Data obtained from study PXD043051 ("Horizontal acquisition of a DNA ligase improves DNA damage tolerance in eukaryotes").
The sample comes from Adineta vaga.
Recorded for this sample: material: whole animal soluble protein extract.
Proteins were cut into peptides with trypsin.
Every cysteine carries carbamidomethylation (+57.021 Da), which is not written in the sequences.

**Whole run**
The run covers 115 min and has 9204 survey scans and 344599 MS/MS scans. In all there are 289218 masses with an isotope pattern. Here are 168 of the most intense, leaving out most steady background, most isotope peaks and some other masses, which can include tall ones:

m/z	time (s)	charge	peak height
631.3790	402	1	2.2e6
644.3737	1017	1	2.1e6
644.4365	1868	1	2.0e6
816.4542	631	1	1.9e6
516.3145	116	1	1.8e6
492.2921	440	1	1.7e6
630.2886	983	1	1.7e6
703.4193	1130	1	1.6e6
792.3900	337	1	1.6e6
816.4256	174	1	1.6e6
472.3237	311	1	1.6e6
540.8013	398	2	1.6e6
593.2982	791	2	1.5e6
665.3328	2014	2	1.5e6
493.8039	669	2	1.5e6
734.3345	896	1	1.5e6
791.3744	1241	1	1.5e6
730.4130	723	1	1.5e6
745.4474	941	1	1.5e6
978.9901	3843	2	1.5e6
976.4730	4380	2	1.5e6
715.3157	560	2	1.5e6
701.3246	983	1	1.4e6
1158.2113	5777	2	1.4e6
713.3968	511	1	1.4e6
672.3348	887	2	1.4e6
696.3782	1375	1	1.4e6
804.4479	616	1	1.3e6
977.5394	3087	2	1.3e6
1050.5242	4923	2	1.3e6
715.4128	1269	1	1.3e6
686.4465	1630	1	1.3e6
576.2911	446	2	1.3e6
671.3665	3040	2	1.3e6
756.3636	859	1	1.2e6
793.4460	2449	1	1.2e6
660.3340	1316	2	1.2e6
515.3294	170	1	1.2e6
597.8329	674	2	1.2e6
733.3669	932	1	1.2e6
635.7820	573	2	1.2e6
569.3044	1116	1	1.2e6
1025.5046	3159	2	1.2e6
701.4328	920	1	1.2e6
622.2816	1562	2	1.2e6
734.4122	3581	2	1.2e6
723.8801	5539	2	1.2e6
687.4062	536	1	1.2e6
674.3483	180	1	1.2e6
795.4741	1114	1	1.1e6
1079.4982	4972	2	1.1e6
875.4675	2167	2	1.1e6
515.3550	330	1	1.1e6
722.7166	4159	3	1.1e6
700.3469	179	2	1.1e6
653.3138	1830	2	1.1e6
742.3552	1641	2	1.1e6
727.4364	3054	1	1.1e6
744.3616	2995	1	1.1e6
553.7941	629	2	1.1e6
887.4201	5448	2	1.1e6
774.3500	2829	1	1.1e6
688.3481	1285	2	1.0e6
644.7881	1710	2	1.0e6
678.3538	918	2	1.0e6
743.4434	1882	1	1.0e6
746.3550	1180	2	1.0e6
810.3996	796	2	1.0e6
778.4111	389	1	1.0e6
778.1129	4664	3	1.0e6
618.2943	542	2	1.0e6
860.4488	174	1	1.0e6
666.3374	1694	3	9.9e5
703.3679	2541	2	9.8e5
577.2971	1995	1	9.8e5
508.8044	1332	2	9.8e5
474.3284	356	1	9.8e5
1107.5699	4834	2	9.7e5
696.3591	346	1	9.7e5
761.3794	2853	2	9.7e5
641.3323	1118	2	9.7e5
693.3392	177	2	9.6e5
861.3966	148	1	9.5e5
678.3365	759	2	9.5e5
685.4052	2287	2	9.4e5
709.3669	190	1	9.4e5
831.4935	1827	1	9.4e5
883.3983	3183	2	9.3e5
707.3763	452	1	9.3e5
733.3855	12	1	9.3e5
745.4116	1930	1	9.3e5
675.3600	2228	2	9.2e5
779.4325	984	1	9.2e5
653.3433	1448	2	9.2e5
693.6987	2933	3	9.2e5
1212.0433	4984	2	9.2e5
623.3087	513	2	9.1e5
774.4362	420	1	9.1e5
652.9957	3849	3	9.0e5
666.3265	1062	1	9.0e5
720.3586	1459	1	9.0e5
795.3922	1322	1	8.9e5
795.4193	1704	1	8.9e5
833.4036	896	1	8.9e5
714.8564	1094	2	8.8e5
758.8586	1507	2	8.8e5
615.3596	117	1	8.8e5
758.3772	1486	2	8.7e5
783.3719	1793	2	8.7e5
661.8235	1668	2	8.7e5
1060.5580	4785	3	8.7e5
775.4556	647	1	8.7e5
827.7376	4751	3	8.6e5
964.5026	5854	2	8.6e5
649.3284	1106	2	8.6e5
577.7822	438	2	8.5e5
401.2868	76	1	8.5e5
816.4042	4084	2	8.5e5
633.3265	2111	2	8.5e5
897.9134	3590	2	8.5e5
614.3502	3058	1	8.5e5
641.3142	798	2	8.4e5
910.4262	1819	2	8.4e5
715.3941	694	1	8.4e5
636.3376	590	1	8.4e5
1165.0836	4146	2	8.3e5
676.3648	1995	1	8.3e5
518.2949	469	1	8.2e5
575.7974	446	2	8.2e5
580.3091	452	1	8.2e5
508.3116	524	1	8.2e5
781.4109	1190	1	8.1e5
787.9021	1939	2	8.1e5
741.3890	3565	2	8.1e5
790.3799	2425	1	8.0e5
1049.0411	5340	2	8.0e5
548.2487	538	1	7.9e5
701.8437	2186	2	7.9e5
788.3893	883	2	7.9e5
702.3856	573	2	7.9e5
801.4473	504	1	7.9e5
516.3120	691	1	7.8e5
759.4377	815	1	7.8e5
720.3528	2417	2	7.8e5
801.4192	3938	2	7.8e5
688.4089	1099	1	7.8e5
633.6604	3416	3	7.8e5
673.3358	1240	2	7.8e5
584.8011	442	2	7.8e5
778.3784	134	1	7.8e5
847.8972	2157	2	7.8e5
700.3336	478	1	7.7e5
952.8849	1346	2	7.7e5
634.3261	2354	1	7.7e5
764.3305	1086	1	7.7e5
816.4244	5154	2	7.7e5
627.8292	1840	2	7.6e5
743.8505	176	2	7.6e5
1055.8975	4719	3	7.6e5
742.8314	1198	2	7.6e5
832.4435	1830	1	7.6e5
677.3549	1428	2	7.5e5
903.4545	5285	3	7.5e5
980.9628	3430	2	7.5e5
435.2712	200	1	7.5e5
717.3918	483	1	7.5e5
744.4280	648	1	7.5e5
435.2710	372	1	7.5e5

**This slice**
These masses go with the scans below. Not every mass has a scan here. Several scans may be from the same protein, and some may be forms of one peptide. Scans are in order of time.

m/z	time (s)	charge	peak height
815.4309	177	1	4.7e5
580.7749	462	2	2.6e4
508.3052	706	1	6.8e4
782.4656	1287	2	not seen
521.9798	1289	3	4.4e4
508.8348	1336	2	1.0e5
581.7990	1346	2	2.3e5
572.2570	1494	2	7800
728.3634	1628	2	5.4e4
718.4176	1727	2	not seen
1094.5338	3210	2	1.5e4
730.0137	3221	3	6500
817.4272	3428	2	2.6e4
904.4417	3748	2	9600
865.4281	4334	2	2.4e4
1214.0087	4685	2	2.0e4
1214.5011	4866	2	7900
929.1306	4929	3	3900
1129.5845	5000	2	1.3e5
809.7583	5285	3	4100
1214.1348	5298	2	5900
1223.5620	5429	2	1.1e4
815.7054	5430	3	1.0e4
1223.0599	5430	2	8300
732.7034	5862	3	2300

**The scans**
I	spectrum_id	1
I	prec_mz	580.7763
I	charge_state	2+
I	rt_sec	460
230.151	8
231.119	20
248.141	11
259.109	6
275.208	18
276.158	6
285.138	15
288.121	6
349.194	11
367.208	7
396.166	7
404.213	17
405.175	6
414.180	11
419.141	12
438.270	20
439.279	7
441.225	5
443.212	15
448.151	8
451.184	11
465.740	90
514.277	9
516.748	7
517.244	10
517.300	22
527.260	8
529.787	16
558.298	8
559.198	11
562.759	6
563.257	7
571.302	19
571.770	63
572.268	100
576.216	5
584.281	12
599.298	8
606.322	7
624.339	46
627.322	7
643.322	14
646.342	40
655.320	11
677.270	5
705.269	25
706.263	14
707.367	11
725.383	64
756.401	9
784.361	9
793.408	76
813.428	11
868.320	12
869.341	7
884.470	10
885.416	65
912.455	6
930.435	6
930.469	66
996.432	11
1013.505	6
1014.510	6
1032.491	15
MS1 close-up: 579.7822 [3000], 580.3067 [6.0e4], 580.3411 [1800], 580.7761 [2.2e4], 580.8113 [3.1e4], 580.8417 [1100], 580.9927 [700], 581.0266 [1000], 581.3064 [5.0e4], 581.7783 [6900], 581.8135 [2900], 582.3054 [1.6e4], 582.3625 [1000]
Fragment annotation:
m/z 275.208: y2 +KK
m/z 438.270: y3 +Y
m/z 624.339: y5 +GE
m/z 725.383: y6 +T
m/z 885.416: y7 +C
m/z 443.212: y7^2
m/z 1032.491: y8 +F
m/z 516.748: y8^2
m/z 606.322: y5-H2O
m/z 707.367: y6-H2O
m/z 259.109: b2-NH3
m/z 419.141: b3-NH3
m/z 576.216: b5-H2O
m/z 705.269: b6-H2O
m/z 706.263: b6-NH3
m/z 868.320: b7-H2O
m/z 996.432: b8-H2O
m/z 248.141: a2
m/z 571.770: p-H2O^2
m/z 572.268: p-NH3^2
m/z 288.121: internal TGE
m/z 448.151: internal CTGE
m/z 451.184: internal TGEY
ID: QFCTGEYKK
Assignment confidence: 0.99

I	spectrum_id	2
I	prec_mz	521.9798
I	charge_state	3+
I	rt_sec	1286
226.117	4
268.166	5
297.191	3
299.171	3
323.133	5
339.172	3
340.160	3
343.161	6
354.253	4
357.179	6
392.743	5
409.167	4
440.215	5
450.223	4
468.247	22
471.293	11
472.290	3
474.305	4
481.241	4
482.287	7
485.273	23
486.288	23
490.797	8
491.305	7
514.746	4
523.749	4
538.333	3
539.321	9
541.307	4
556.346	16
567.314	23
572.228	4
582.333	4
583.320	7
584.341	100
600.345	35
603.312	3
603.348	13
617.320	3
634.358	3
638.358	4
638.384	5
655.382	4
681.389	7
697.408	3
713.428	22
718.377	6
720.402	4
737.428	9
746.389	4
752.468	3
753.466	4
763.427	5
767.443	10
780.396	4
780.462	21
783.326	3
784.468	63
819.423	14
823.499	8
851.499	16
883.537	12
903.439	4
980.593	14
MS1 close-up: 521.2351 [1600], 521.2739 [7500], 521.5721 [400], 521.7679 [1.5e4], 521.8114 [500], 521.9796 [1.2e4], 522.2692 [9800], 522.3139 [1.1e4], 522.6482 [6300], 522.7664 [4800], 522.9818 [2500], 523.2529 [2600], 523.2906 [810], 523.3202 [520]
Fragment annotation:
m/z 600.345: y5
m/z 713.428: y6 +L
m/z 784.468: y7 +A
m/z 392.743: y7^2
m/z 883.537: y8 +V
m/z 980.593: y9 +P
m/z 490.797: y9^2
m/z 485.273: b4
m/z 584.341: b5 +V
m/z 681.389: b6 +P
m/z 780.462: b7 +V
m/z 851.499: b8 +A
m/z 354.253: y3-H2O
m/z 583.320: y5-NH3
m/z 767.443: y7-NH3
m/z 482.287: y9-NH3^2
m/z 468.247: b4-NH3
m/z 567.314: b5-NH3
m/z 763.427: b7-NH3
m/z 556.346: a5
m/z 752.468: a7
m/z 823.499: a8
m/z 268.166: internal PVA
m/z 299.171: internal ALN
m/z 343.161: internal ENV
m/z 357.179: internal IEN
m/z 440.215: internal ENVP
ID: KIENVPVALNNKPK
Assignment confidence: 0.90

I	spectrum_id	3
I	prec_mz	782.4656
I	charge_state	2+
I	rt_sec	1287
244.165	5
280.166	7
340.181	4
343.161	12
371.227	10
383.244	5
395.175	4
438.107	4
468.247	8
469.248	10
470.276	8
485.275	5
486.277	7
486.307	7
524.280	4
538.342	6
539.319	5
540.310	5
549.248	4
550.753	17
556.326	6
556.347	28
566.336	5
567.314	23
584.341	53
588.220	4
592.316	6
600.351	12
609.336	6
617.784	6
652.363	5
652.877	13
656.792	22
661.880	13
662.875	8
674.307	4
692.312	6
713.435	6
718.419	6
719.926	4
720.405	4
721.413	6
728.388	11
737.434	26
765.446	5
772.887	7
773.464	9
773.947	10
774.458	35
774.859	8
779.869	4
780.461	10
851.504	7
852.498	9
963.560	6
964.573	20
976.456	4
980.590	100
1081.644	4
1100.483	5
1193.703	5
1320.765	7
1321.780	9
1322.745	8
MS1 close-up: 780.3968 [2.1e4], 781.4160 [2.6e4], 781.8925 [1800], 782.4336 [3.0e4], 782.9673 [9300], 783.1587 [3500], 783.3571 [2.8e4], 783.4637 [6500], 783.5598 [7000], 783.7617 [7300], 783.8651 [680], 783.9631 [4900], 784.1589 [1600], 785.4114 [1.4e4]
Same neutral mass as scan 2, at another charge and at about the same time. The peaks in common include that scan's b4, b5, b7, b8, y5, y6 and y9.
Fragment annotation:
m/z 244.165: y2 +PK
m/z 486.307: y4 +NK
m/z 600.351: y5 +N
m/z 713.435: y6 +L
m/z 980.590: y9 +PVA
m/z 1193.703: y11 +NV
m/z 1322.745: y12 +E
m/z 661.880: y12^2
m/z 718.419: y13^2 +I
m/z 371.227: b3 +KIE
m/z 485.275: b4 +N
m/z 584.341: b5 +V
m/z 780.461: b7 +PV
m/z 851.504: b8 +A
m/z 964.573: b9 +L
m/z 1320.765: b12 +NNK
m/z 963.560: y9-NH3
m/z 652.877: y12-H2O^2
m/z 468.247: b4-NH3
m/z 566.336: b5-H2O
m/z 567.314: b5-NH3
m/z 652.363: b12-NH3^2
m/z 556.347: a5
m/z 773.464: p-H2O^2
m/z 773.947: p-NH3^2
m/z 343.161: internal ENV
m/z 470.276: internal LNNK
m/z 609.336: internal PVALNN
ID: KIENVPVALNNKPK
Assignment confidence: 0.99

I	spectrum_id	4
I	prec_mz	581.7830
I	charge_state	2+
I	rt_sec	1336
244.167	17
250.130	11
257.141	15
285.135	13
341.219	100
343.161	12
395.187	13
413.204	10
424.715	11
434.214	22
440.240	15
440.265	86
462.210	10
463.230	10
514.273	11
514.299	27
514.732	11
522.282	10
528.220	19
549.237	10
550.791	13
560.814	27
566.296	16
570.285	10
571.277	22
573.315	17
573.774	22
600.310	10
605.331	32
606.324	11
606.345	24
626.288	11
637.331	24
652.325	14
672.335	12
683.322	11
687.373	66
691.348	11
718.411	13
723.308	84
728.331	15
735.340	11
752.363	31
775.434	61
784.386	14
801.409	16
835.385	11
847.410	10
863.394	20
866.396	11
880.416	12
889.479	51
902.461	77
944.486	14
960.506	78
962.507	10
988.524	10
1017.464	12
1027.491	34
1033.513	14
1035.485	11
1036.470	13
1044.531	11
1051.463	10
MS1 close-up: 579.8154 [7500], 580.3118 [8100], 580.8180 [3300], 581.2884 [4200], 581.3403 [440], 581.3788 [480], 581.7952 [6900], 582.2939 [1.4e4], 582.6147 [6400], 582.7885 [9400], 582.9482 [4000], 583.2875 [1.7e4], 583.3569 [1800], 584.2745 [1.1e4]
Fragment annotation: none
ID: unidentified
Several fragments fit a peptide of similar m/z: TTANGIYTPPK/2 at m/z 581.81, with y2 244.167, y3 341.219, y5 605.331, y6 718.411, y7 775.434, y8 889.479

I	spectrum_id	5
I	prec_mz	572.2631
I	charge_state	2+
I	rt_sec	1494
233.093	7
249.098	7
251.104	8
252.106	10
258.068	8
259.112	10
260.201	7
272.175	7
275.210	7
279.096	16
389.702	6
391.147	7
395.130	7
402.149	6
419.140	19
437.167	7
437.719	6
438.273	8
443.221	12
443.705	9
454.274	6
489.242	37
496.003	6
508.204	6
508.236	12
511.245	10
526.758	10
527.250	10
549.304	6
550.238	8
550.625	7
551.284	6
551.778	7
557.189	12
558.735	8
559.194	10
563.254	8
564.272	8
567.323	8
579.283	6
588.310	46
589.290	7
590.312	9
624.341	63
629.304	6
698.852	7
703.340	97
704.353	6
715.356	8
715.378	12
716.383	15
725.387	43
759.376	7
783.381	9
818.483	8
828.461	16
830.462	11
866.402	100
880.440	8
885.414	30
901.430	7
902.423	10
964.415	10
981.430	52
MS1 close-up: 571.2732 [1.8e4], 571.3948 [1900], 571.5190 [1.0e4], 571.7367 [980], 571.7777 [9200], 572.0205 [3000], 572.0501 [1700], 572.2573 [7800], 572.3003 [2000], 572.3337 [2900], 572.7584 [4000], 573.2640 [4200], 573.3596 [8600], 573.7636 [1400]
Compared with scan 1, the neutral mass is about 17.03 Da lighter. Recurring here: that scan's y2, y3, y5, y6, y7 and y7^2.
Fragment annotation:
m/z 275.210: y2 +KK
m/z 438.273: y3 +Y
m/z 567.323: y4 +E
m/z 624.341: y5 +G
m/z 725.387: y6 +T
m/z 885.414: y7 +C
m/z 443.221: y7^2
m/z 259.112: b2 +[Gln->pyro-Glu]-QF
m/z 419.140: b3 +C
m/z 549.304: y4-H2O
m/z 508.236: y8-NH3^2
m/z 559.194: b5-H2O
m/z 391.147: a3
m/z 563.254: p-H2O^2
ID: [Gln->pyro-Glu]-QFCTGEYKK
Assignment confidence: 0.99
Likely interfering peptide: YDYDVNEAR/2 at m/z 572.75, with y4 489.242, b4 557.189, y5 588.310, y6 703.340, y7 866.402, y8 981.430

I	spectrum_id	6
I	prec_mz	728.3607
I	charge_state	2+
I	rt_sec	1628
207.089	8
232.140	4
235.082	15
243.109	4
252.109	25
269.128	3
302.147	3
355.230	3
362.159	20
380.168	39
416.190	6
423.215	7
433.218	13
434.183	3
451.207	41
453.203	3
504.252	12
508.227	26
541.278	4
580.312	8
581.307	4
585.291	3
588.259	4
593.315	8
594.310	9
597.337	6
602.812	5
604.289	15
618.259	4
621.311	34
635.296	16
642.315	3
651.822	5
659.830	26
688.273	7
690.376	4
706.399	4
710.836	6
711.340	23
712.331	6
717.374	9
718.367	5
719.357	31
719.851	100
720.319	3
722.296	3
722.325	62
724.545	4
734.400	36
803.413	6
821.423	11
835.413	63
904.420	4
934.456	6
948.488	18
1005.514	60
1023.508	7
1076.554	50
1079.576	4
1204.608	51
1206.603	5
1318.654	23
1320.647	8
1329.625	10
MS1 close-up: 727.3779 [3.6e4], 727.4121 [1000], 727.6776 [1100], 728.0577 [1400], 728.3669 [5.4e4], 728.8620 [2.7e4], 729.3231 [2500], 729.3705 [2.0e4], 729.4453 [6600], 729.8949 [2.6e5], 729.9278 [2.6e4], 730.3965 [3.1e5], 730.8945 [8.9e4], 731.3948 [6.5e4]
Fragment annotation:
m/z 232.140: y2 +GR
m/z 433.218: y4 +NS
m/z 504.252: y5 +A
m/z 635.296: y6 +M
m/z 722.325: y7 +S
m/z 835.413: y8 +L
m/z 948.488: y9 +L
m/z 1005.514: y10 +G
m/z 1076.554: y11 +A
m/z 1204.608: y12 +Q
m/z 602.812: y12^2
m/z 1318.654: y13 +N
m/z 659.830: y13^2
m/z 252.109: b2 +HN
m/z 380.168: b3 +Q
m/z 451.207: b4 +A
m/z 508.227: b5 +G
m/z 621.311: b6 +L
m/z 734.400: b7 +L
m/z 821.423: b8 +S
m/z 1023.508: b10 +MA
m/z 302.147: y3-NH3
m/z 416.190: y4-NH3
m/z 618.259: y6-NH3
m/z 235.082: b2-NH3
m/z 362.159: b3-H2O
m/z 434.183: b4-NH3
m/z 604.289: b6-NH3
m/z 717.374: b7-NH3
m/z 803.413: b8-H2O
m/z 934.456: b9-H2O
m/z 593.315: a6
m/z 706.399: a7
m/z 719.357: p-H2O^2
m/z 719.851: p-NH3^2
m/z 243.109: internal NQ
ID: HNQAGLLSMANSGR
Assignment confidence: 0.99

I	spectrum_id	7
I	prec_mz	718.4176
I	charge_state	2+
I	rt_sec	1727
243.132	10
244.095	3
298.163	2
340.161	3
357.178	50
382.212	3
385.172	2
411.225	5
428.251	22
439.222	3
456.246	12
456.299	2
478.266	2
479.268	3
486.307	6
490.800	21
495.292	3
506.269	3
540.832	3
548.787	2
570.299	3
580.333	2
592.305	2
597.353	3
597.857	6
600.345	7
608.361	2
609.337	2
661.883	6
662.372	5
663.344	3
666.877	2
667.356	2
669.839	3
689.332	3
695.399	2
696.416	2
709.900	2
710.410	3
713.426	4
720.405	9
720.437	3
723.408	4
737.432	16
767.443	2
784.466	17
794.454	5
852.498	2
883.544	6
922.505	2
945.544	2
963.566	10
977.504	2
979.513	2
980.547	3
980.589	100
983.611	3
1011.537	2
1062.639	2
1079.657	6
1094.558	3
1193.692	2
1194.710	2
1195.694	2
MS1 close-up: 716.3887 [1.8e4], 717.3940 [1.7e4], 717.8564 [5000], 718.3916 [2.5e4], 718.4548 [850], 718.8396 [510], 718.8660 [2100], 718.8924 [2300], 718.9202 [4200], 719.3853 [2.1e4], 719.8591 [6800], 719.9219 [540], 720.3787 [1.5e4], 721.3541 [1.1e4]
Against scan 3, this peptide measures about 128.10 Da lighter. Shared peaks include scan 3's y4, y5, y6, y9, y11 and y12^2. Shifted by that mass: that scan's b3 to 243.132 (b2 here), b4 to 357.178 (b3 here), b5 to 456.246 (b4 here), b8 to 723.408 (b7 here).
Fragment annotation:
m/z 486.307: y4
m/z 600.345: y5 +N
m/z 713.426: y6 +L
m/z 784.466: y7 +A
m/z 883.544: y8 +V
m/z 980.589: y9 +P
m/z 490.800: y9^2
m/z 1079.657: y10 +V
m/z 1193.692: y11 +N
m/z 597.353: y11^2
m/z 661.883: y12^2 +E
m/z 243.132: b2 +IE
m/z 357.178: b3 +N
m/z 456.246: b4 +V
m/z 723.408: b7 +PVA
m/z 696.416: y6-NH3
m/z 767.443: y7-NH3
m/z 963.566: y9-NH3
m/z 1062.639: y10-NH3
m/z 439.222: b4-NH3
m/z 428.251: a4
m/z 709.900: p-NH3^2
m/z 244.095: internal EN
m/z 495.292: internal PVALN
m/z 609.337: internal PVALNN
ID: IENVPVALNNKPK
Assignment confidence: 0.99

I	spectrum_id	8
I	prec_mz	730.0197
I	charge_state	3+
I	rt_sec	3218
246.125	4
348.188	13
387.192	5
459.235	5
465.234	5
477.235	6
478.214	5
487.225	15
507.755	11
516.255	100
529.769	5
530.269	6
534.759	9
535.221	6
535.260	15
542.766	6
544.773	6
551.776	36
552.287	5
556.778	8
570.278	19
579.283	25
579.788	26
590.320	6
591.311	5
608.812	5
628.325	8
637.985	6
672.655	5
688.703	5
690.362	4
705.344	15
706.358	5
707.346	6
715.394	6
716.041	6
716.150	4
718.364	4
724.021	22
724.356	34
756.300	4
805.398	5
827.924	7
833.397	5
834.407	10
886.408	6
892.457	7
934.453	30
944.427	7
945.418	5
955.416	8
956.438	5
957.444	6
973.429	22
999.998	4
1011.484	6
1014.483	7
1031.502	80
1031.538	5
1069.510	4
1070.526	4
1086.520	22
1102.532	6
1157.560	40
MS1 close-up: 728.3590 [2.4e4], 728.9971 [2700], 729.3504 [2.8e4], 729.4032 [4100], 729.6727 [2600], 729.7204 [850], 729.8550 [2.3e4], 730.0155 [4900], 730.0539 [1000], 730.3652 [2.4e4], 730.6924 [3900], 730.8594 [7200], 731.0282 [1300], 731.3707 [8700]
Fragment annotation:
m/z 348.188: y3 +SNK
m/z 477.235: y4 +E
m/z 590.320: y5 +I
m/z 705.344: y6 +D
m/z 833.397: y7 +Q
m/z 934.453: y8 +T
m/z 1031.502: y9 +P
m/z 516.255: y9^2
m/z 1102.532: y10 +A
m/z 551.776: y10^2
m/z 535.221: b5
m/z 886.408: b8 +THL
m/z 973.429: b9 +S
m/z 487.225: b9^2
m/z 1086.520: b10 +I
m/z 1157.560: b11 +A
m/z 579.283: b11^2
m/z 1014.483: y9-NH3
m/z 542.766: y10-H2O^2
m/z 999.998: y18-NH3^2
m/z 756.300: b7-NH3
m/z 955.416: b9-H2O
m/z 478.214: b9-H2O^2
m/z 1069.510: b10-NH3
m/z 534.759: b10-H2O^2
m/z 535.260: b10-NH3^2
m/z 570.278: b11-H2O^2
m/z 724.021: p-H2O^3
m/z 724.356: p-NH3^3
m/z 579.788: b11^2 iso1
ID: DGSFQTHLSIAPTQDIESNK
Assignment confidence: 0.99

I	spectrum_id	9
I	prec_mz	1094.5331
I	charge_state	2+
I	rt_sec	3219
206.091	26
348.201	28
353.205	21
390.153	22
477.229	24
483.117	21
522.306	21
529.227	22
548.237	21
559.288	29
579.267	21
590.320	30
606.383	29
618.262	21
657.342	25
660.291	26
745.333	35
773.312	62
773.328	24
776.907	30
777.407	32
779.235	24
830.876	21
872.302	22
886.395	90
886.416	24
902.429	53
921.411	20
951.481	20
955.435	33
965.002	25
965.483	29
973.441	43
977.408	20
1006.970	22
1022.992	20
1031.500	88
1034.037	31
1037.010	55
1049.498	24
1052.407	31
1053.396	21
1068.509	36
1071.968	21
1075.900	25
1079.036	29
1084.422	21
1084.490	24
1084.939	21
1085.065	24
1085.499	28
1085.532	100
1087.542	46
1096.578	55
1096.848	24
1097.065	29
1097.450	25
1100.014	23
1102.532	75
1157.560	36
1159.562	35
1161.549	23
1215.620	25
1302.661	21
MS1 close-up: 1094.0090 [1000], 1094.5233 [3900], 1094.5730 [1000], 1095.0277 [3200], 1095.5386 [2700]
Same neutral mass as scan 8, at another charge and at about the same time. The peaks in common include scan 8's b8, b9, b11, y4, y5, y9 and y10.
Fragment annotation:
m/z 477.229: y4
m/z 590.320: y5 +I
m/z 1031.500: y9
m/z 1102.532: y10 +A
m/z 1215.620: y11 +I
m/z 1302.661: y12 +S
m/z 776.907: y14^2 +HL
m/z 965.002: y17^2 +FQT
m/z 1037.010: y19^2 +GS
m/z 773.328: b7
m/z 886.395: b8 +L
m/z 973.441: b9 +S
m/z 1157.560: b11 +IA
m/z 1085.499: y10-NH3
m/z 618.262: b6-H2O
m/z 955.435: b9-H2O
m/z 1068.509: b10-H2O
m/z 1085.532: p-H2O^2
m/z 777.407: y14^2 iso1
ID: DGSFQTHLSIAPTQDIESNK
Assignment confidence: 0.99

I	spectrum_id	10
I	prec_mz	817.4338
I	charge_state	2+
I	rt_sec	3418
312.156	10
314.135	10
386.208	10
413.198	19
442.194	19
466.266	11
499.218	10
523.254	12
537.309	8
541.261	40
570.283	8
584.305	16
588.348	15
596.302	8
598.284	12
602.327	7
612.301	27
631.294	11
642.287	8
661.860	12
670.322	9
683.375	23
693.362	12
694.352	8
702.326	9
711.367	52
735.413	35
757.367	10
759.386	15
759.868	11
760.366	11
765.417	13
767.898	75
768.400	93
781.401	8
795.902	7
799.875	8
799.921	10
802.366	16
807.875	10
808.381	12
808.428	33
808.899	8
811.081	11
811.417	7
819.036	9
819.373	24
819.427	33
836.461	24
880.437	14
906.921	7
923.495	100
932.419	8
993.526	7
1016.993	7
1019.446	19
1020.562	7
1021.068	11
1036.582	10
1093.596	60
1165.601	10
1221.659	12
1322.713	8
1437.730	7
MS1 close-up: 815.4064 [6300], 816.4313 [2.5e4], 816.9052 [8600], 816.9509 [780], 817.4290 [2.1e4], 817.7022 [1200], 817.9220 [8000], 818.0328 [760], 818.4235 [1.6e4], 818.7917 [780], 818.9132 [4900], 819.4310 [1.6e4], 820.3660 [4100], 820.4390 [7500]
Fragment annotation:
m/z 588.348: y5
m/z 735.413: y6 +F
m/z 836.461: y7 +T
m/z 923.495: y8 +S
m/z 1036.582: y9 +I
m/z 1093.596: y10 +G
m/z 1221.659: y11 +Q
m/z 1322.713: y12 +T
m/z 661.860: y12^2
m/z 1437.730: y13 +D
m/z 767.898: y14^2 +P
m/z 312.156: b3 +VPD
m/z 413.198: b4 +T
m/z 541.261: b5 +Q
m/z 598.284: b6 +G
m/z 711.367: b7 +I
m/z 819.427: y7-NH3
m/z 602.327: y11-H2O^2
m/z 759.386: y14-NH3^2
m/z 523.254: b5-H2O
m/z 693.362: b7-H2O
m/z 683.375: a7
m/z 808.428: p-H2O^2
m/z 314.135: internal PDT
m/z 442.194: internal PDTQ
m/z 499.218: internal PDTQG
m/z 612.301: internal PDTQGI
m/z 768.400: y14^2 iso1
ID: VPDTQGISTFTALQR
Assignment confidence: 0.99

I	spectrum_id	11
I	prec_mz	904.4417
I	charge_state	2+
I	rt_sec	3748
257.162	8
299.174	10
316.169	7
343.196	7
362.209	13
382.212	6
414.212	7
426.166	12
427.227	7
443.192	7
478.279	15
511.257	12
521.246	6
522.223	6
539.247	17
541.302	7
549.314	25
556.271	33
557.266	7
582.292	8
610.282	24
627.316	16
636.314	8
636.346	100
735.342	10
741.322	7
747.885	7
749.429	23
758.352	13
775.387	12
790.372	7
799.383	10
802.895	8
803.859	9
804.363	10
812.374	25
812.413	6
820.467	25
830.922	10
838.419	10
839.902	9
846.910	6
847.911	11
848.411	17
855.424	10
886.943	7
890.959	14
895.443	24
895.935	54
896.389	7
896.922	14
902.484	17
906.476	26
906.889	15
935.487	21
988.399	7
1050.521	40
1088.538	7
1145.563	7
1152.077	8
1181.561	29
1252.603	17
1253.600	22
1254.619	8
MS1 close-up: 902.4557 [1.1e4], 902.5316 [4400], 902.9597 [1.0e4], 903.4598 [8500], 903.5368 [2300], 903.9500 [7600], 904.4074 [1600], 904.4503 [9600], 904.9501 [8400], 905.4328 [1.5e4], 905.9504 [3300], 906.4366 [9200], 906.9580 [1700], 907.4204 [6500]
Fragment annotation:
m/z 478.279: y4
m/z 549.314: y5 +A
m/z 636.346: y6 +S
m/z 749.429: y7 +I
m/z 820.467: y8 +A
m/z 935.487: y9 +D
m/z 1050.521: y10 +D
m/z 1181.561: y11 +M
m/z 1252.603: y12 +A
m/z 812.374: y15^2 +QNE
m/z 427.227: b4
m/z 556.271: b5 +E
m/z 627.316: b6 +A
m/z 758.352: b7 +M
m/z 988.399: b9 +DD
m/z 257.162: y2-NH3
m/z 803.859: y15-NH3^2
m/z 539.247: b5-NH3
m/z 610.282: b6-NH3
m/z 741.322: b7-NH3
m/z 343.196: internal AISA
m/z 443.192: internal AQNE
m/z 804.363: y15-NH3^2 iso1
m/z 1253.600: y12 iso1
ID: LAQNEAMDDAISAGFVR
Assignment confidence: 0.99

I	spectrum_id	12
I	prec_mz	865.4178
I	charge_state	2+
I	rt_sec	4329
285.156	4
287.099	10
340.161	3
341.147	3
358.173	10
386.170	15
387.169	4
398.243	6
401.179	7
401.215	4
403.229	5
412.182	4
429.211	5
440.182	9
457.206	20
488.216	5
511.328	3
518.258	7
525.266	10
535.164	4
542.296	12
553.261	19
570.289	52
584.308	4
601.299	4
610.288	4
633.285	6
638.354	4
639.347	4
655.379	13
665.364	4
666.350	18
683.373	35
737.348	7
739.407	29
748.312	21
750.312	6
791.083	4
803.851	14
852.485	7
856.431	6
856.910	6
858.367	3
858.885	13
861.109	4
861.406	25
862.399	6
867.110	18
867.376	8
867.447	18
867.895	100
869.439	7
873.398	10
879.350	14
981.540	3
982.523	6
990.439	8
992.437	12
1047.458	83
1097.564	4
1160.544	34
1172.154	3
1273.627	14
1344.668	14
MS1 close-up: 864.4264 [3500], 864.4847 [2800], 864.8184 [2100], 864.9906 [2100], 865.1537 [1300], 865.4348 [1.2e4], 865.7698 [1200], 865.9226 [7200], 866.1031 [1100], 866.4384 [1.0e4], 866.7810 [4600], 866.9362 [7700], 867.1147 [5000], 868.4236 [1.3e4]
Fragment annotation:
m/z 287.099: b3 +GDN
m/z 386.170: b4 +V
m/z 457.206: b5 +A
m/z 570.289: b6 +L
m/z 683.373: b7 +I
m/z 869.439: b9 +GE
m/z 982.523: b10 +I
m/z 440.182: b5-NH3
m/z 553.261: b6-NH3
m/z 665.364: b7-H2O
m/z 666.350: b7-NH3
m/z 358.173: a4
m/z 429.211: a5
m/z 542.296: a6
m/z 655.379: a7
m/z 856.431: p-H2O^2
m/z 856.910: p-NH3^2
m/z 285.156: internal NVA
m/z 398.243: internal NVAL
ID: GDNVALIGEIDEELDK
Assignment confidence: 0.70

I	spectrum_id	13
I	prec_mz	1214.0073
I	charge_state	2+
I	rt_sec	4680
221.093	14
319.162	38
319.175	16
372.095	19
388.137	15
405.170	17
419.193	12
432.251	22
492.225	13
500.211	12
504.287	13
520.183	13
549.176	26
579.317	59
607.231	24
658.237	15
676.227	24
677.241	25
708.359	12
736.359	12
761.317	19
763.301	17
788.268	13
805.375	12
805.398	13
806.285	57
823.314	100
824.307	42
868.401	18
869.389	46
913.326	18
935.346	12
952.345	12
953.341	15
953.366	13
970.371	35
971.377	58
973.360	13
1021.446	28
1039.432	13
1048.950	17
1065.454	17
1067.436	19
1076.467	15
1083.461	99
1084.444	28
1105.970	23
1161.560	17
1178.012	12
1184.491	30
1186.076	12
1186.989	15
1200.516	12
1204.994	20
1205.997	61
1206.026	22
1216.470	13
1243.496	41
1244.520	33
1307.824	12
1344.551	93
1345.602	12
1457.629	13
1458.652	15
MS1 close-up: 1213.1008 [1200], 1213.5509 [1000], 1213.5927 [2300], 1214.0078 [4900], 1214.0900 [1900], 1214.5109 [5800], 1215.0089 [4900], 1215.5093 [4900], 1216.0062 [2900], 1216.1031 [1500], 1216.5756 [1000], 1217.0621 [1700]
Fragment annotation:
m/z 319.162: y3 +DGK
m/z 432.251: y4 +L
m/z 579.317: y5 +F
m/z 708.359: y6 +E
m/z 868.401: y7 +C
m/z 1243.496: y10 +CTN
m/z 1457.629: y12 +IT
m/z 1048.950: y17^2
m/z 1105.970: y18^2 +N
m/z 676.227: b6
m/z 823.314: b7 +F
m/z 970.371: b8 +F
m/z 1083.461: b9 +I
m/z 1184.491: b10 +T
m/z 1344.551: b11 +C
m/z 658.237: b6-H2O
m/z 806.285: b7-NH3
m/z 952.345: b8-H2O
m/z 953.341: b8-NH3
m/z 1065.454: b9-H2O
m/z 1204.994: p-H2O^2
ID: DTNGCQFFITCTNCEFLDGK
Assignment confidence: 0.99

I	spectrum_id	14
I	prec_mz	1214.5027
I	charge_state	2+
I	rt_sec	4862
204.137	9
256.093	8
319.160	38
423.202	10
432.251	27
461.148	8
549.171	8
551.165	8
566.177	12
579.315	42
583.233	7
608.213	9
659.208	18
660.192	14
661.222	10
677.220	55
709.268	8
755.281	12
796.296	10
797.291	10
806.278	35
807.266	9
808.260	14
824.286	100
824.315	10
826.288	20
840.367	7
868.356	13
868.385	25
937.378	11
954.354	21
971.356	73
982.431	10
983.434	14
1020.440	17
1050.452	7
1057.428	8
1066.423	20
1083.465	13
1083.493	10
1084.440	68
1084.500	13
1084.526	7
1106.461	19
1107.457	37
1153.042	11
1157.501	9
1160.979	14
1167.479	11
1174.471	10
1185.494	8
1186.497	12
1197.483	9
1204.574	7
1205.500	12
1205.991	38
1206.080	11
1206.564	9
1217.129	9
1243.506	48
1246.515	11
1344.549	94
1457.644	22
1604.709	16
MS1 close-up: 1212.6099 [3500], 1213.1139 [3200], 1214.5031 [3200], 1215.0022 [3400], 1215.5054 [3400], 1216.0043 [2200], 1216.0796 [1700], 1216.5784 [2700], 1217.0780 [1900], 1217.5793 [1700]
Against scan 13, this peptide measures about 0.99 Da heavier. Shared peaks include scan 13's y3, y4, y5, y7, y10 and y12. Shifted by that mass: scan 13's b6 to 677.220, b7 to 824.286, b8 to 971.356, b9 to 1084.440, b10 to 1185.494.
Fragment annotation:
m/z 204.137: y2 +GK
m/z 319.160: y3 +D
m/z 432.251: y4 +L
m/z 579.315: y5 +F
m/z 868.385: y7 +CE
m/z 982.431: y8 +N
m/z 1083.465: y9 +T
m/z 1243.506: y10 +C
m/z 1344.549: y11 +T
m/z 1457.644: y12 +I
m/z 1604.709: y13 +F
m/z 1020.440: y16^2 +CQF
m/z 1106.461: y18^2 +N[Deamidated]G
m/z 677.220: b6
m/z 824.286: b7 +F
m/z 971.356: b8 +F
m/z 1084.440: b9 +I
m/z 1185.494: b10 +T
m/z 659.208: b6-H2O
m/z 660.192: b6-NH3
m/z 806.278: b7-H2O
m/z 807.266: b7-NH3
m/z 1066.423: b9-H2O
m/z 1167.479: b10-H2O
m/z 796.296: a7
m/z 1157.501: a10
m/z 1205.500: p-H2O^2
m/z 1205.991: p-NH3^2
m/z 423.202: internal QFF
m/z 461.148: internal N[Deamidated]GCQ
m/z 583.233: internal CQFF
m/z 1186.497: b10 iso1
ID: DTN[Deamidated]GCQFFITCTNCEFLDGK
Assignment confidence: 0.95

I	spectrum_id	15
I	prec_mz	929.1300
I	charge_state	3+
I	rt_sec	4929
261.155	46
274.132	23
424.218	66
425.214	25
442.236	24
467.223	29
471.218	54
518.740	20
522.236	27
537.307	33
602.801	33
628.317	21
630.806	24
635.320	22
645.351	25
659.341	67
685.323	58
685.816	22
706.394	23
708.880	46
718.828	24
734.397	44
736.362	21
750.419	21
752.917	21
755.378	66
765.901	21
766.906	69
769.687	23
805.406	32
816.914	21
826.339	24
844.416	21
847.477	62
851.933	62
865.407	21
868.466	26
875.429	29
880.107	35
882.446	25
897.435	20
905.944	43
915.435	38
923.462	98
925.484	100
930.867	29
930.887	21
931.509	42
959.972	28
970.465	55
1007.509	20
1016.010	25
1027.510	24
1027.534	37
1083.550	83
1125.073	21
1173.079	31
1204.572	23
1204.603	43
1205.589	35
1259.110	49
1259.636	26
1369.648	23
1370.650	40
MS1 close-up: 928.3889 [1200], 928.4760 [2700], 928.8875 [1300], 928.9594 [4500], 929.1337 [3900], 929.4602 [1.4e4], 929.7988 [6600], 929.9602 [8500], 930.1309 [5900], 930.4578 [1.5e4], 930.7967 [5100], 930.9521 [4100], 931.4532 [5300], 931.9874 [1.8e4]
Fragment annotation:
m/z 261.155: y3 +GGK
m/z 424.218: y4 +Y
m/z 537.307: y5 +I
m/z 755.378: y7 +MS
m/z 868.466: y8 +L
m/z 925.484: y9 +G
m/z 1083.550: y11 +GT
m/z 1369.648: y14 +NGD
m/z 685.323: y14^2
m/z 905.944: y19^2
m/z 734.397: b6
m/z 847.477: b7 +I
m/z 1204.603: b11
m/z 602.801: b11^2
m/z 659.341: b12^2 +I
m/z 708.880: b13^2 +V
m/z 765.901: b14^2 +N
m/z 851.933: b16^2 +GD
m/z 1016.010: b20^2
m/z 1125.073: b22^2 +MS
m/z 897.435: y19-NH3^2
m/z 1007.509: b20-NH3^2
m/z 1173.079: b23-NH3^2
m/z 706.394: a6
m/z 923.462: p-NH3^3
m/z 522.236: internal KDFM
ID: VIKDFMIQGGDIVNGDGTGLMSIYGGK
Assignment confidence: 0.99

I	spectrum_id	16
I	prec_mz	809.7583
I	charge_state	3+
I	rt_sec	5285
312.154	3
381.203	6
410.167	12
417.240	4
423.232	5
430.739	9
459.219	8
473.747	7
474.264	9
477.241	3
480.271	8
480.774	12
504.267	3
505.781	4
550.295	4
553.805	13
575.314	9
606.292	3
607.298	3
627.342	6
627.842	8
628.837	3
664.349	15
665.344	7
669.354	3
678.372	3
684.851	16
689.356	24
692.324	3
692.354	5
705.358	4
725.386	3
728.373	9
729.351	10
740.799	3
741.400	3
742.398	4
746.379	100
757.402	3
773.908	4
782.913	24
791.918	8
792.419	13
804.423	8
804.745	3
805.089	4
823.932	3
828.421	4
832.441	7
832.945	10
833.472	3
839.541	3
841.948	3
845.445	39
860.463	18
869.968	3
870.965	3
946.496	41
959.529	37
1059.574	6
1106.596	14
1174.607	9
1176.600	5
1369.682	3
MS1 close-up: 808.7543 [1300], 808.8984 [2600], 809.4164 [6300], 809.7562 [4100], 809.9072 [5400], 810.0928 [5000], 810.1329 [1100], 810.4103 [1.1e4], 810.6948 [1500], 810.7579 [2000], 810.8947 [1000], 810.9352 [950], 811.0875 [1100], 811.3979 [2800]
Fragment annotation:
m/z 474.264: y4
m/z 575.314: y5 +T
m/z 689.356: y6 +N
m/z 746.379: y7 +G
m/z 845.445: y8 +V
m/z 423.232: y8^2
m/z 946.496: y9 +T
m/z 473.747: y9^2
m/z 1059.574: y10 +I
m/z 1174.607: y11 +D
m/z 550.295: b5
m/z 664.349: b6 +N
m/z 381.203: b7^2 +P
m/z 860.463: b8 +V
m/z 430.739: b8^2
m/z 959.529: b9 +V
m/z 480.271: b9^2
m/z 1106.596: b10 +F
m/z 553.805: b10^2
m/z 627.342: b11^2 +F
m/z 684.851: b12^2 +D
m/z 741.400: b13^2 +I
m/z 791.918: b14^2 +T
m/z 869.968: b16^2 +VG
m/z 728.373: y7-H2O
m/z 729.351: y7-NH3
m/z 828.421: y8-NH3
m/z 782.913: b14-H2O^2
m/z 832.441: b15-H2O^2
m/z 832.945: b15-NH3^2
m/z 705.358: internal PVVFFD
m/z 627.842: b11^2 iso1
m/z 792.419: b14^2 iso1
ID: LLHADNPVVFFDITVGNTEIGR
Assignment confidence: 0.99

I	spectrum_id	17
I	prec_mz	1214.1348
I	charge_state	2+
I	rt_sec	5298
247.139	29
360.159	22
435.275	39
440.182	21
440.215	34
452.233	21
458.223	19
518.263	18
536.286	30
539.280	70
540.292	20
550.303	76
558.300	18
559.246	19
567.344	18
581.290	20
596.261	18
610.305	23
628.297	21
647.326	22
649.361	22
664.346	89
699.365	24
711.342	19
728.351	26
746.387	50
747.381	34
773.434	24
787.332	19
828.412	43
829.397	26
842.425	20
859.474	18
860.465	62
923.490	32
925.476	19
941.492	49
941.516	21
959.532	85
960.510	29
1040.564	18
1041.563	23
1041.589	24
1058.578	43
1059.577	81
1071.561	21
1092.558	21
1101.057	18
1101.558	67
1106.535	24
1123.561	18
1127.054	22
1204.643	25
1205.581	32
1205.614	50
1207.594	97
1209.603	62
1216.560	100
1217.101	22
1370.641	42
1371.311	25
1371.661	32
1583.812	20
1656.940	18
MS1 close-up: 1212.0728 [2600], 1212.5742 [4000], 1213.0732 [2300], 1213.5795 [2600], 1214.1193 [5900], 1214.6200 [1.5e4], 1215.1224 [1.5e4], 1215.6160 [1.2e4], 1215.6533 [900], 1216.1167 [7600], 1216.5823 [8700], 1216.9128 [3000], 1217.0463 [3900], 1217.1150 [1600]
The same neutral mass as scan 16, at another charge and at about the same time. Shared peaks include scan 16's b5, b6, b8, b9, y7 and y10.
Fragment annotation:
m/z 746.387: y7
m/z 1059.577: y10 +ITV
m/z 1101.057: y20^2
m/z 435.275: b4
m/z 550.303: b5 +D
m/z 664.346: b6 +N
m/z 860.465: b8 +PV
m/z 959.532: b9 +V
m/z 558.300: y5-NH3
m/z 828.412: y8-NH3
m/z 1041.563: y10-H2O
m/z 1092.558: y20-NH3^2
m/z 647.326: b6-NH3
m/z 941.516: b9-H2O
m/z 1205.614: p-NH3^2
ID: LLHADNPVVFFDITVGNTEIGR
Assignment confidence: 0.90

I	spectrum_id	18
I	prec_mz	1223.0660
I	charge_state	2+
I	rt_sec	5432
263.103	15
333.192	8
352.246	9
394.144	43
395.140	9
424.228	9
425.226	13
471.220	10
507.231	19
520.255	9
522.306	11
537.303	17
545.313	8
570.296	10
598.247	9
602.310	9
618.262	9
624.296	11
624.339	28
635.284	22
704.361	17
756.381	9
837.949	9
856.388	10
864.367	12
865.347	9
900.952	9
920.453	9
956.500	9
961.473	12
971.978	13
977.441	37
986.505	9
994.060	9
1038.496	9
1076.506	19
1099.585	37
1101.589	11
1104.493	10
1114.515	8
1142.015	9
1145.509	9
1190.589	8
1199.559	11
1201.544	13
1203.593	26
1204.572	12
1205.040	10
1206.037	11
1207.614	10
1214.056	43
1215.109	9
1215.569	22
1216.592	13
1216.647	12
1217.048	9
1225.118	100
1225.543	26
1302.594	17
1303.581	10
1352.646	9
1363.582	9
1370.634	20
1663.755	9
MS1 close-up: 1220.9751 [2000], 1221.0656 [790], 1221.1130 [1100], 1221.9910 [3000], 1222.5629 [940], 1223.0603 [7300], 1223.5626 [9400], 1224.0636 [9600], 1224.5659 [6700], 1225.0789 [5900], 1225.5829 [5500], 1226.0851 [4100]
Against scan 15, the neutral mass is about 340.25 Da lighter. Recurring here: that scan's y5. Shifted by that mass: scan 15's b6 to 394.144 (b3 here), b7 to 507.231 (b4 here), b11 to 864.367 (b8 here).
Fragment annotation:
m/z 537.303: y5
m/z 624.339: y6 +S
m/z 263.103: b2 +DF
m/z 394.144: b3 +M
m/z 507.231: b4 +I
m/z 635.284: b5 +Q
m/z 864.367: b8 +GGD
m/z 977.441: b9 +I
m/z 1076.506: b10 +V
m/z 618.262: b5-NH3
m/z 1214.056: p-H2O^2
ID: DFMIQGGDIVNGDGTGLMSIYGGK
Assignment confidence: 0.90

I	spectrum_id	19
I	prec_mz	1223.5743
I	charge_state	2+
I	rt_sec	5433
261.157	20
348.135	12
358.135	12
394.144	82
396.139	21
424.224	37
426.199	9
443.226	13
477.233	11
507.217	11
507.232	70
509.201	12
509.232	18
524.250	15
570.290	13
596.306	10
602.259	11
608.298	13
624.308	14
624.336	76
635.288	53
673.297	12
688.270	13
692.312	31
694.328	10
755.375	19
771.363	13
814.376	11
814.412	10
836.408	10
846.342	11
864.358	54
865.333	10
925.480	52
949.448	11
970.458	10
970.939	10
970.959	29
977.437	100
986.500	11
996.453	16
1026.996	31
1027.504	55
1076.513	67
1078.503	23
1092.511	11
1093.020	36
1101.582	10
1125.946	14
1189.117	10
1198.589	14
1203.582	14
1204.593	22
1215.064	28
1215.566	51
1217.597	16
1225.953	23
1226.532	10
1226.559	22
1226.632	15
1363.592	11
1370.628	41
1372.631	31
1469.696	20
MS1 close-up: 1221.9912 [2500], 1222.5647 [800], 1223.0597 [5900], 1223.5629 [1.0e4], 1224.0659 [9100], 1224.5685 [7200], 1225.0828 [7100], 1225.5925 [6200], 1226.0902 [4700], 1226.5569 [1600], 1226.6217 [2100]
Relative to scan 18, the neutral mass is about 1.02 Da heavier. The peaks in common include that scan's b3, b4, b5, b8, b9, b10 and y6.
Fragment annotation:
m/z 261.157: y3 +GGK
m/z 424.224: y4 +Y
m/z 624.336: y6 +SI
m/z 755.375: y7 +M
m/z 925.480: y9 +GL
m/z 1198.589: y12 +DGT
m/z 1370.628: y14 +N[Deamidated]G
m/z 1469.696: y15 +V
m/z 970.458: y20^2
m/z 1026.996: y21^2 +I
m/z 1092.511: y22^2 +M
m/z 394.144: b3 +DFM
m/z 507.232: b4 +I
m/z 635.288: b5 +Q
m/z 692.312: b6 +G
m/z 864.358: b8 +GD
m/z 977.437: b9 +I
m/z 1076.513: b10 +V
m/z 1363.592: b13 +N[Deamidated]GD
m/z 846.342: b8-H2O
m/z 949.448: a9
m/z 1215.064: p-NH3^2
m/z 358.135: internal QGGD
m/z 1027.504: y21^2 iso1
m/z 1215.566: p-NH3^2 iso1
ID: DFMIQGGDIVN[Deamidated]GDGTGLMSIYGGK
Assignment confidence: 0.90

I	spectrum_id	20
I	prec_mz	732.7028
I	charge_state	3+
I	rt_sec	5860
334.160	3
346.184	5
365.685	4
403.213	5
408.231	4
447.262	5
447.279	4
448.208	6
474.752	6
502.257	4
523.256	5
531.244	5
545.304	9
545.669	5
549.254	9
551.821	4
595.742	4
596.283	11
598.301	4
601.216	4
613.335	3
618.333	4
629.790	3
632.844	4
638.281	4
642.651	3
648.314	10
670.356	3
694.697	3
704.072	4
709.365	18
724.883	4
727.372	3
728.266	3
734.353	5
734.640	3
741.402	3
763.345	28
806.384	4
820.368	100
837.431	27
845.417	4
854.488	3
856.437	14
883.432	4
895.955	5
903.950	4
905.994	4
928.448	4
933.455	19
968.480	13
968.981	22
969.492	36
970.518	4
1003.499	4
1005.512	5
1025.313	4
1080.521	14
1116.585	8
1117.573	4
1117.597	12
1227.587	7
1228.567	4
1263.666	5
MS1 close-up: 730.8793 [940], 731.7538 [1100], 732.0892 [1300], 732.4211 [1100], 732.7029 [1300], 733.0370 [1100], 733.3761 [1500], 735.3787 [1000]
Fragment annotation:
m/z 448.208: y4
m/z 549.254: y5 +T
m/z 648.314: y6 +V
m/z 763.345: y7 +D
m/z 820.368: y8 +G
m/z 933.455: y9 +L
m/z 1080.521: y10 +F
m/z 1227.587: y11 +F
m/z 837.431: y15^2
m/z 968.480: y17^2 +FD
m/z 408.231: b3 +FLF
m/z 523.256: b4 +D
m/z 856.437: b7 +PHV
m/z 1116.585: b9 +IF
m/z 1263.666: b10 +F
m/z 531.244: y5-H2O
m/z 968.981: y17^2 iso1
ID: FLFDPHVIFFLGDVTDEGK
Assignment confidence: 0.99

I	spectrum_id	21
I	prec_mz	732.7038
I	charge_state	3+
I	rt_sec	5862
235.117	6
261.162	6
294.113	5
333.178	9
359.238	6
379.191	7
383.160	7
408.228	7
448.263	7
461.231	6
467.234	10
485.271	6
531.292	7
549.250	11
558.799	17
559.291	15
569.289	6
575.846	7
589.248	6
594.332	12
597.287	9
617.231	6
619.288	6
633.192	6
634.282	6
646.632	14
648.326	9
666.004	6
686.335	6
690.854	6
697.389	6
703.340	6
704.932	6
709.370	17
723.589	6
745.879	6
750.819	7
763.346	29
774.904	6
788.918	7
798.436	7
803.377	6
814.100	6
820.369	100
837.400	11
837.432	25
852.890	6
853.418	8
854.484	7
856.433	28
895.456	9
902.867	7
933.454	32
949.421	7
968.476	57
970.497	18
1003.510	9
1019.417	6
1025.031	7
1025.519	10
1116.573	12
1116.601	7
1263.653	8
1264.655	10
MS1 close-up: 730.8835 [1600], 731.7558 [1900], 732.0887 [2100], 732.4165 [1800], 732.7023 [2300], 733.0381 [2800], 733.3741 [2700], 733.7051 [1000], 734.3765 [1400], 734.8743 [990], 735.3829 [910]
Same precursor as scan 20 and at about the same time. Recurring here: scan 20's b10, y5, y6, y7, y8, y9, y15^2 and y17^2.
Fragment annotation:
m/z 333.178: y3 +EGK
m/z 549.250: y5 +TD
m/z 648.326: y6 +V
m/z 763.346: y7 +D
m/z 820.369: y8 +G
m/z 933.454: y9 +L
m/z 467.234: y9^2
m/z 788.918: y14^2
m/z 837.432: y15^2 +P
m/z 968.476: y17^2 +FD
m/z 1025.031: y18^2 +L
m/z 261.162: b2 +FL
m/z 408.228: b3 +F
m/z 379.191: b6^2 +DPH
m/z 856.433: b7 +V
m/z 485.271: b8^2 +I
m/z 1116.601: b9 +F
m/z 558.799: b9^2
m/z 1263.653: b10 +F
m/z 774.904: b13^2 +LGD
m/z 1025.519: b18^2
m/z 1264.655: b10 iso1
ID: FLFDPHVIFFLGDVTDEGK
Assignment confidence: 0.99

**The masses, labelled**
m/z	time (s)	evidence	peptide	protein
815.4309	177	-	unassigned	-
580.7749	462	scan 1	QFCTGEYKK	Peptidyl-prolyl cis-trans isomerase (A0A818LTB7)
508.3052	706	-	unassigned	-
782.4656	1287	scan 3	KIENVPVALNNKPK	Peptidyl-prolyl cis-trans isomerase (A0A818LTB7)
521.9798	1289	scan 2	KIENVPVALNNKPK	Peptidyl-prolyl cis-trans isomerase (A0A818LTB7)
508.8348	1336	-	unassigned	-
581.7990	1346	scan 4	unassigned	-
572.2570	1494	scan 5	[Gln->pyro-Glu]-QFCTGEYKK	Peptidyl-prolyl cis-trans isomerase (A0A818LTB7)
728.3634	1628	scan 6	HNQAGLLSMANSGR	Peptidyl-prolyl cis-trans isomerase (A0A818LTB7)
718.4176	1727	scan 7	IENVPVALNNKPK	Peptidyl-prolyl cis-trans isomerase (A0A818LTB7)
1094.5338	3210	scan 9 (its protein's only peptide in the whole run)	DGSFQTHLSIAPTQDIESNK	Uncharacterized protein (A0A815Z6J9) (rests on one peptide)
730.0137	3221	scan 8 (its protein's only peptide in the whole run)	DGSFQTHLSIAPTQDIESNK	Uncharacterized protein (A0A815Z6J9) (rests on one peptide)
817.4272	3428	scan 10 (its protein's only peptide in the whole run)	VPDTQGISTFTALQR	Uncharacterized protein (A0A813QBJ3) (rests on one peptide)
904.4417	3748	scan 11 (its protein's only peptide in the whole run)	LAQNEAMDDAISAGFVR	Spermatogenesis-associated protein 1 C-terminal domain-containing protein (A0A813Z2K9) (rests on one peptide)
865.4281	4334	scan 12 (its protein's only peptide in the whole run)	GDNVALIGEIDEELDK (uncertain)	LSM8, if the peptide is right (rests on one peptide)
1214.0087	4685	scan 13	DTNGCQFFITCTNCEFLDGK	Peptidyl-prolyl cis-trans isomerase (A0A818LTB7)
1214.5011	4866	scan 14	DTN[Deamidated]GCQFFITCTNCEFLDGK	Peptidyl-prolyl cis-trans isomerase (A0A818LTB7)
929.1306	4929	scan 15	VIKDFMIQGGDIVNGDGTGLMSIYGGK	Peptidyl-prolyl cis-trans isomerase (A0A818LTB7)
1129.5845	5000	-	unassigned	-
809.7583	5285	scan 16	LLHADNPVVFFDITVGNTEIGR	Peptidyl-prolyl cis-trans isomerase (A0A818LTB7)
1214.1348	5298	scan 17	LLHADNPVVFFDITVGNTEIGR	Peptidyl-prolyl cis-trans isomerase (A0A818LTB7)
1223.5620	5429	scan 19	DFMIQGGDIVN[Deamidated]GDGTGLMSIYGGK	Peptidyl-prolyl cis-trans isomerase (A0A818LTB7)
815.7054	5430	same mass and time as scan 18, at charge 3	DFMIQGGDIVNGDGTGLMSIYGGK	Peptidyl-prolyl cis-trans isomerase (A0A818LTB7)
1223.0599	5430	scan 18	DFMIQGGDIVNGDGTGLMSIYGGK	Peptidyl-prolyl cis-trans isomerase (A0A818LTB7)
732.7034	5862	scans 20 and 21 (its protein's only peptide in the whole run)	FLFDPHVIFFLGDVTDEGK	Calcineurin-like phosphoesterase domain-containing protein (A0A814KNT1) (rests on one peptide)

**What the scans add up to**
- Scans 1, 2, 3, 5, 6, 7, 13, 14, 15, 16, 17, 18 and 19: 8 peptides of Peptidyl-prolyl cis-trans isomerase (BJG266_LOCUS44065, A0A818LTB7, Adineta steineri). These scans cover residues 7-28, 47-55, 70-96, 106-139 and 155-168 of its 179 residues.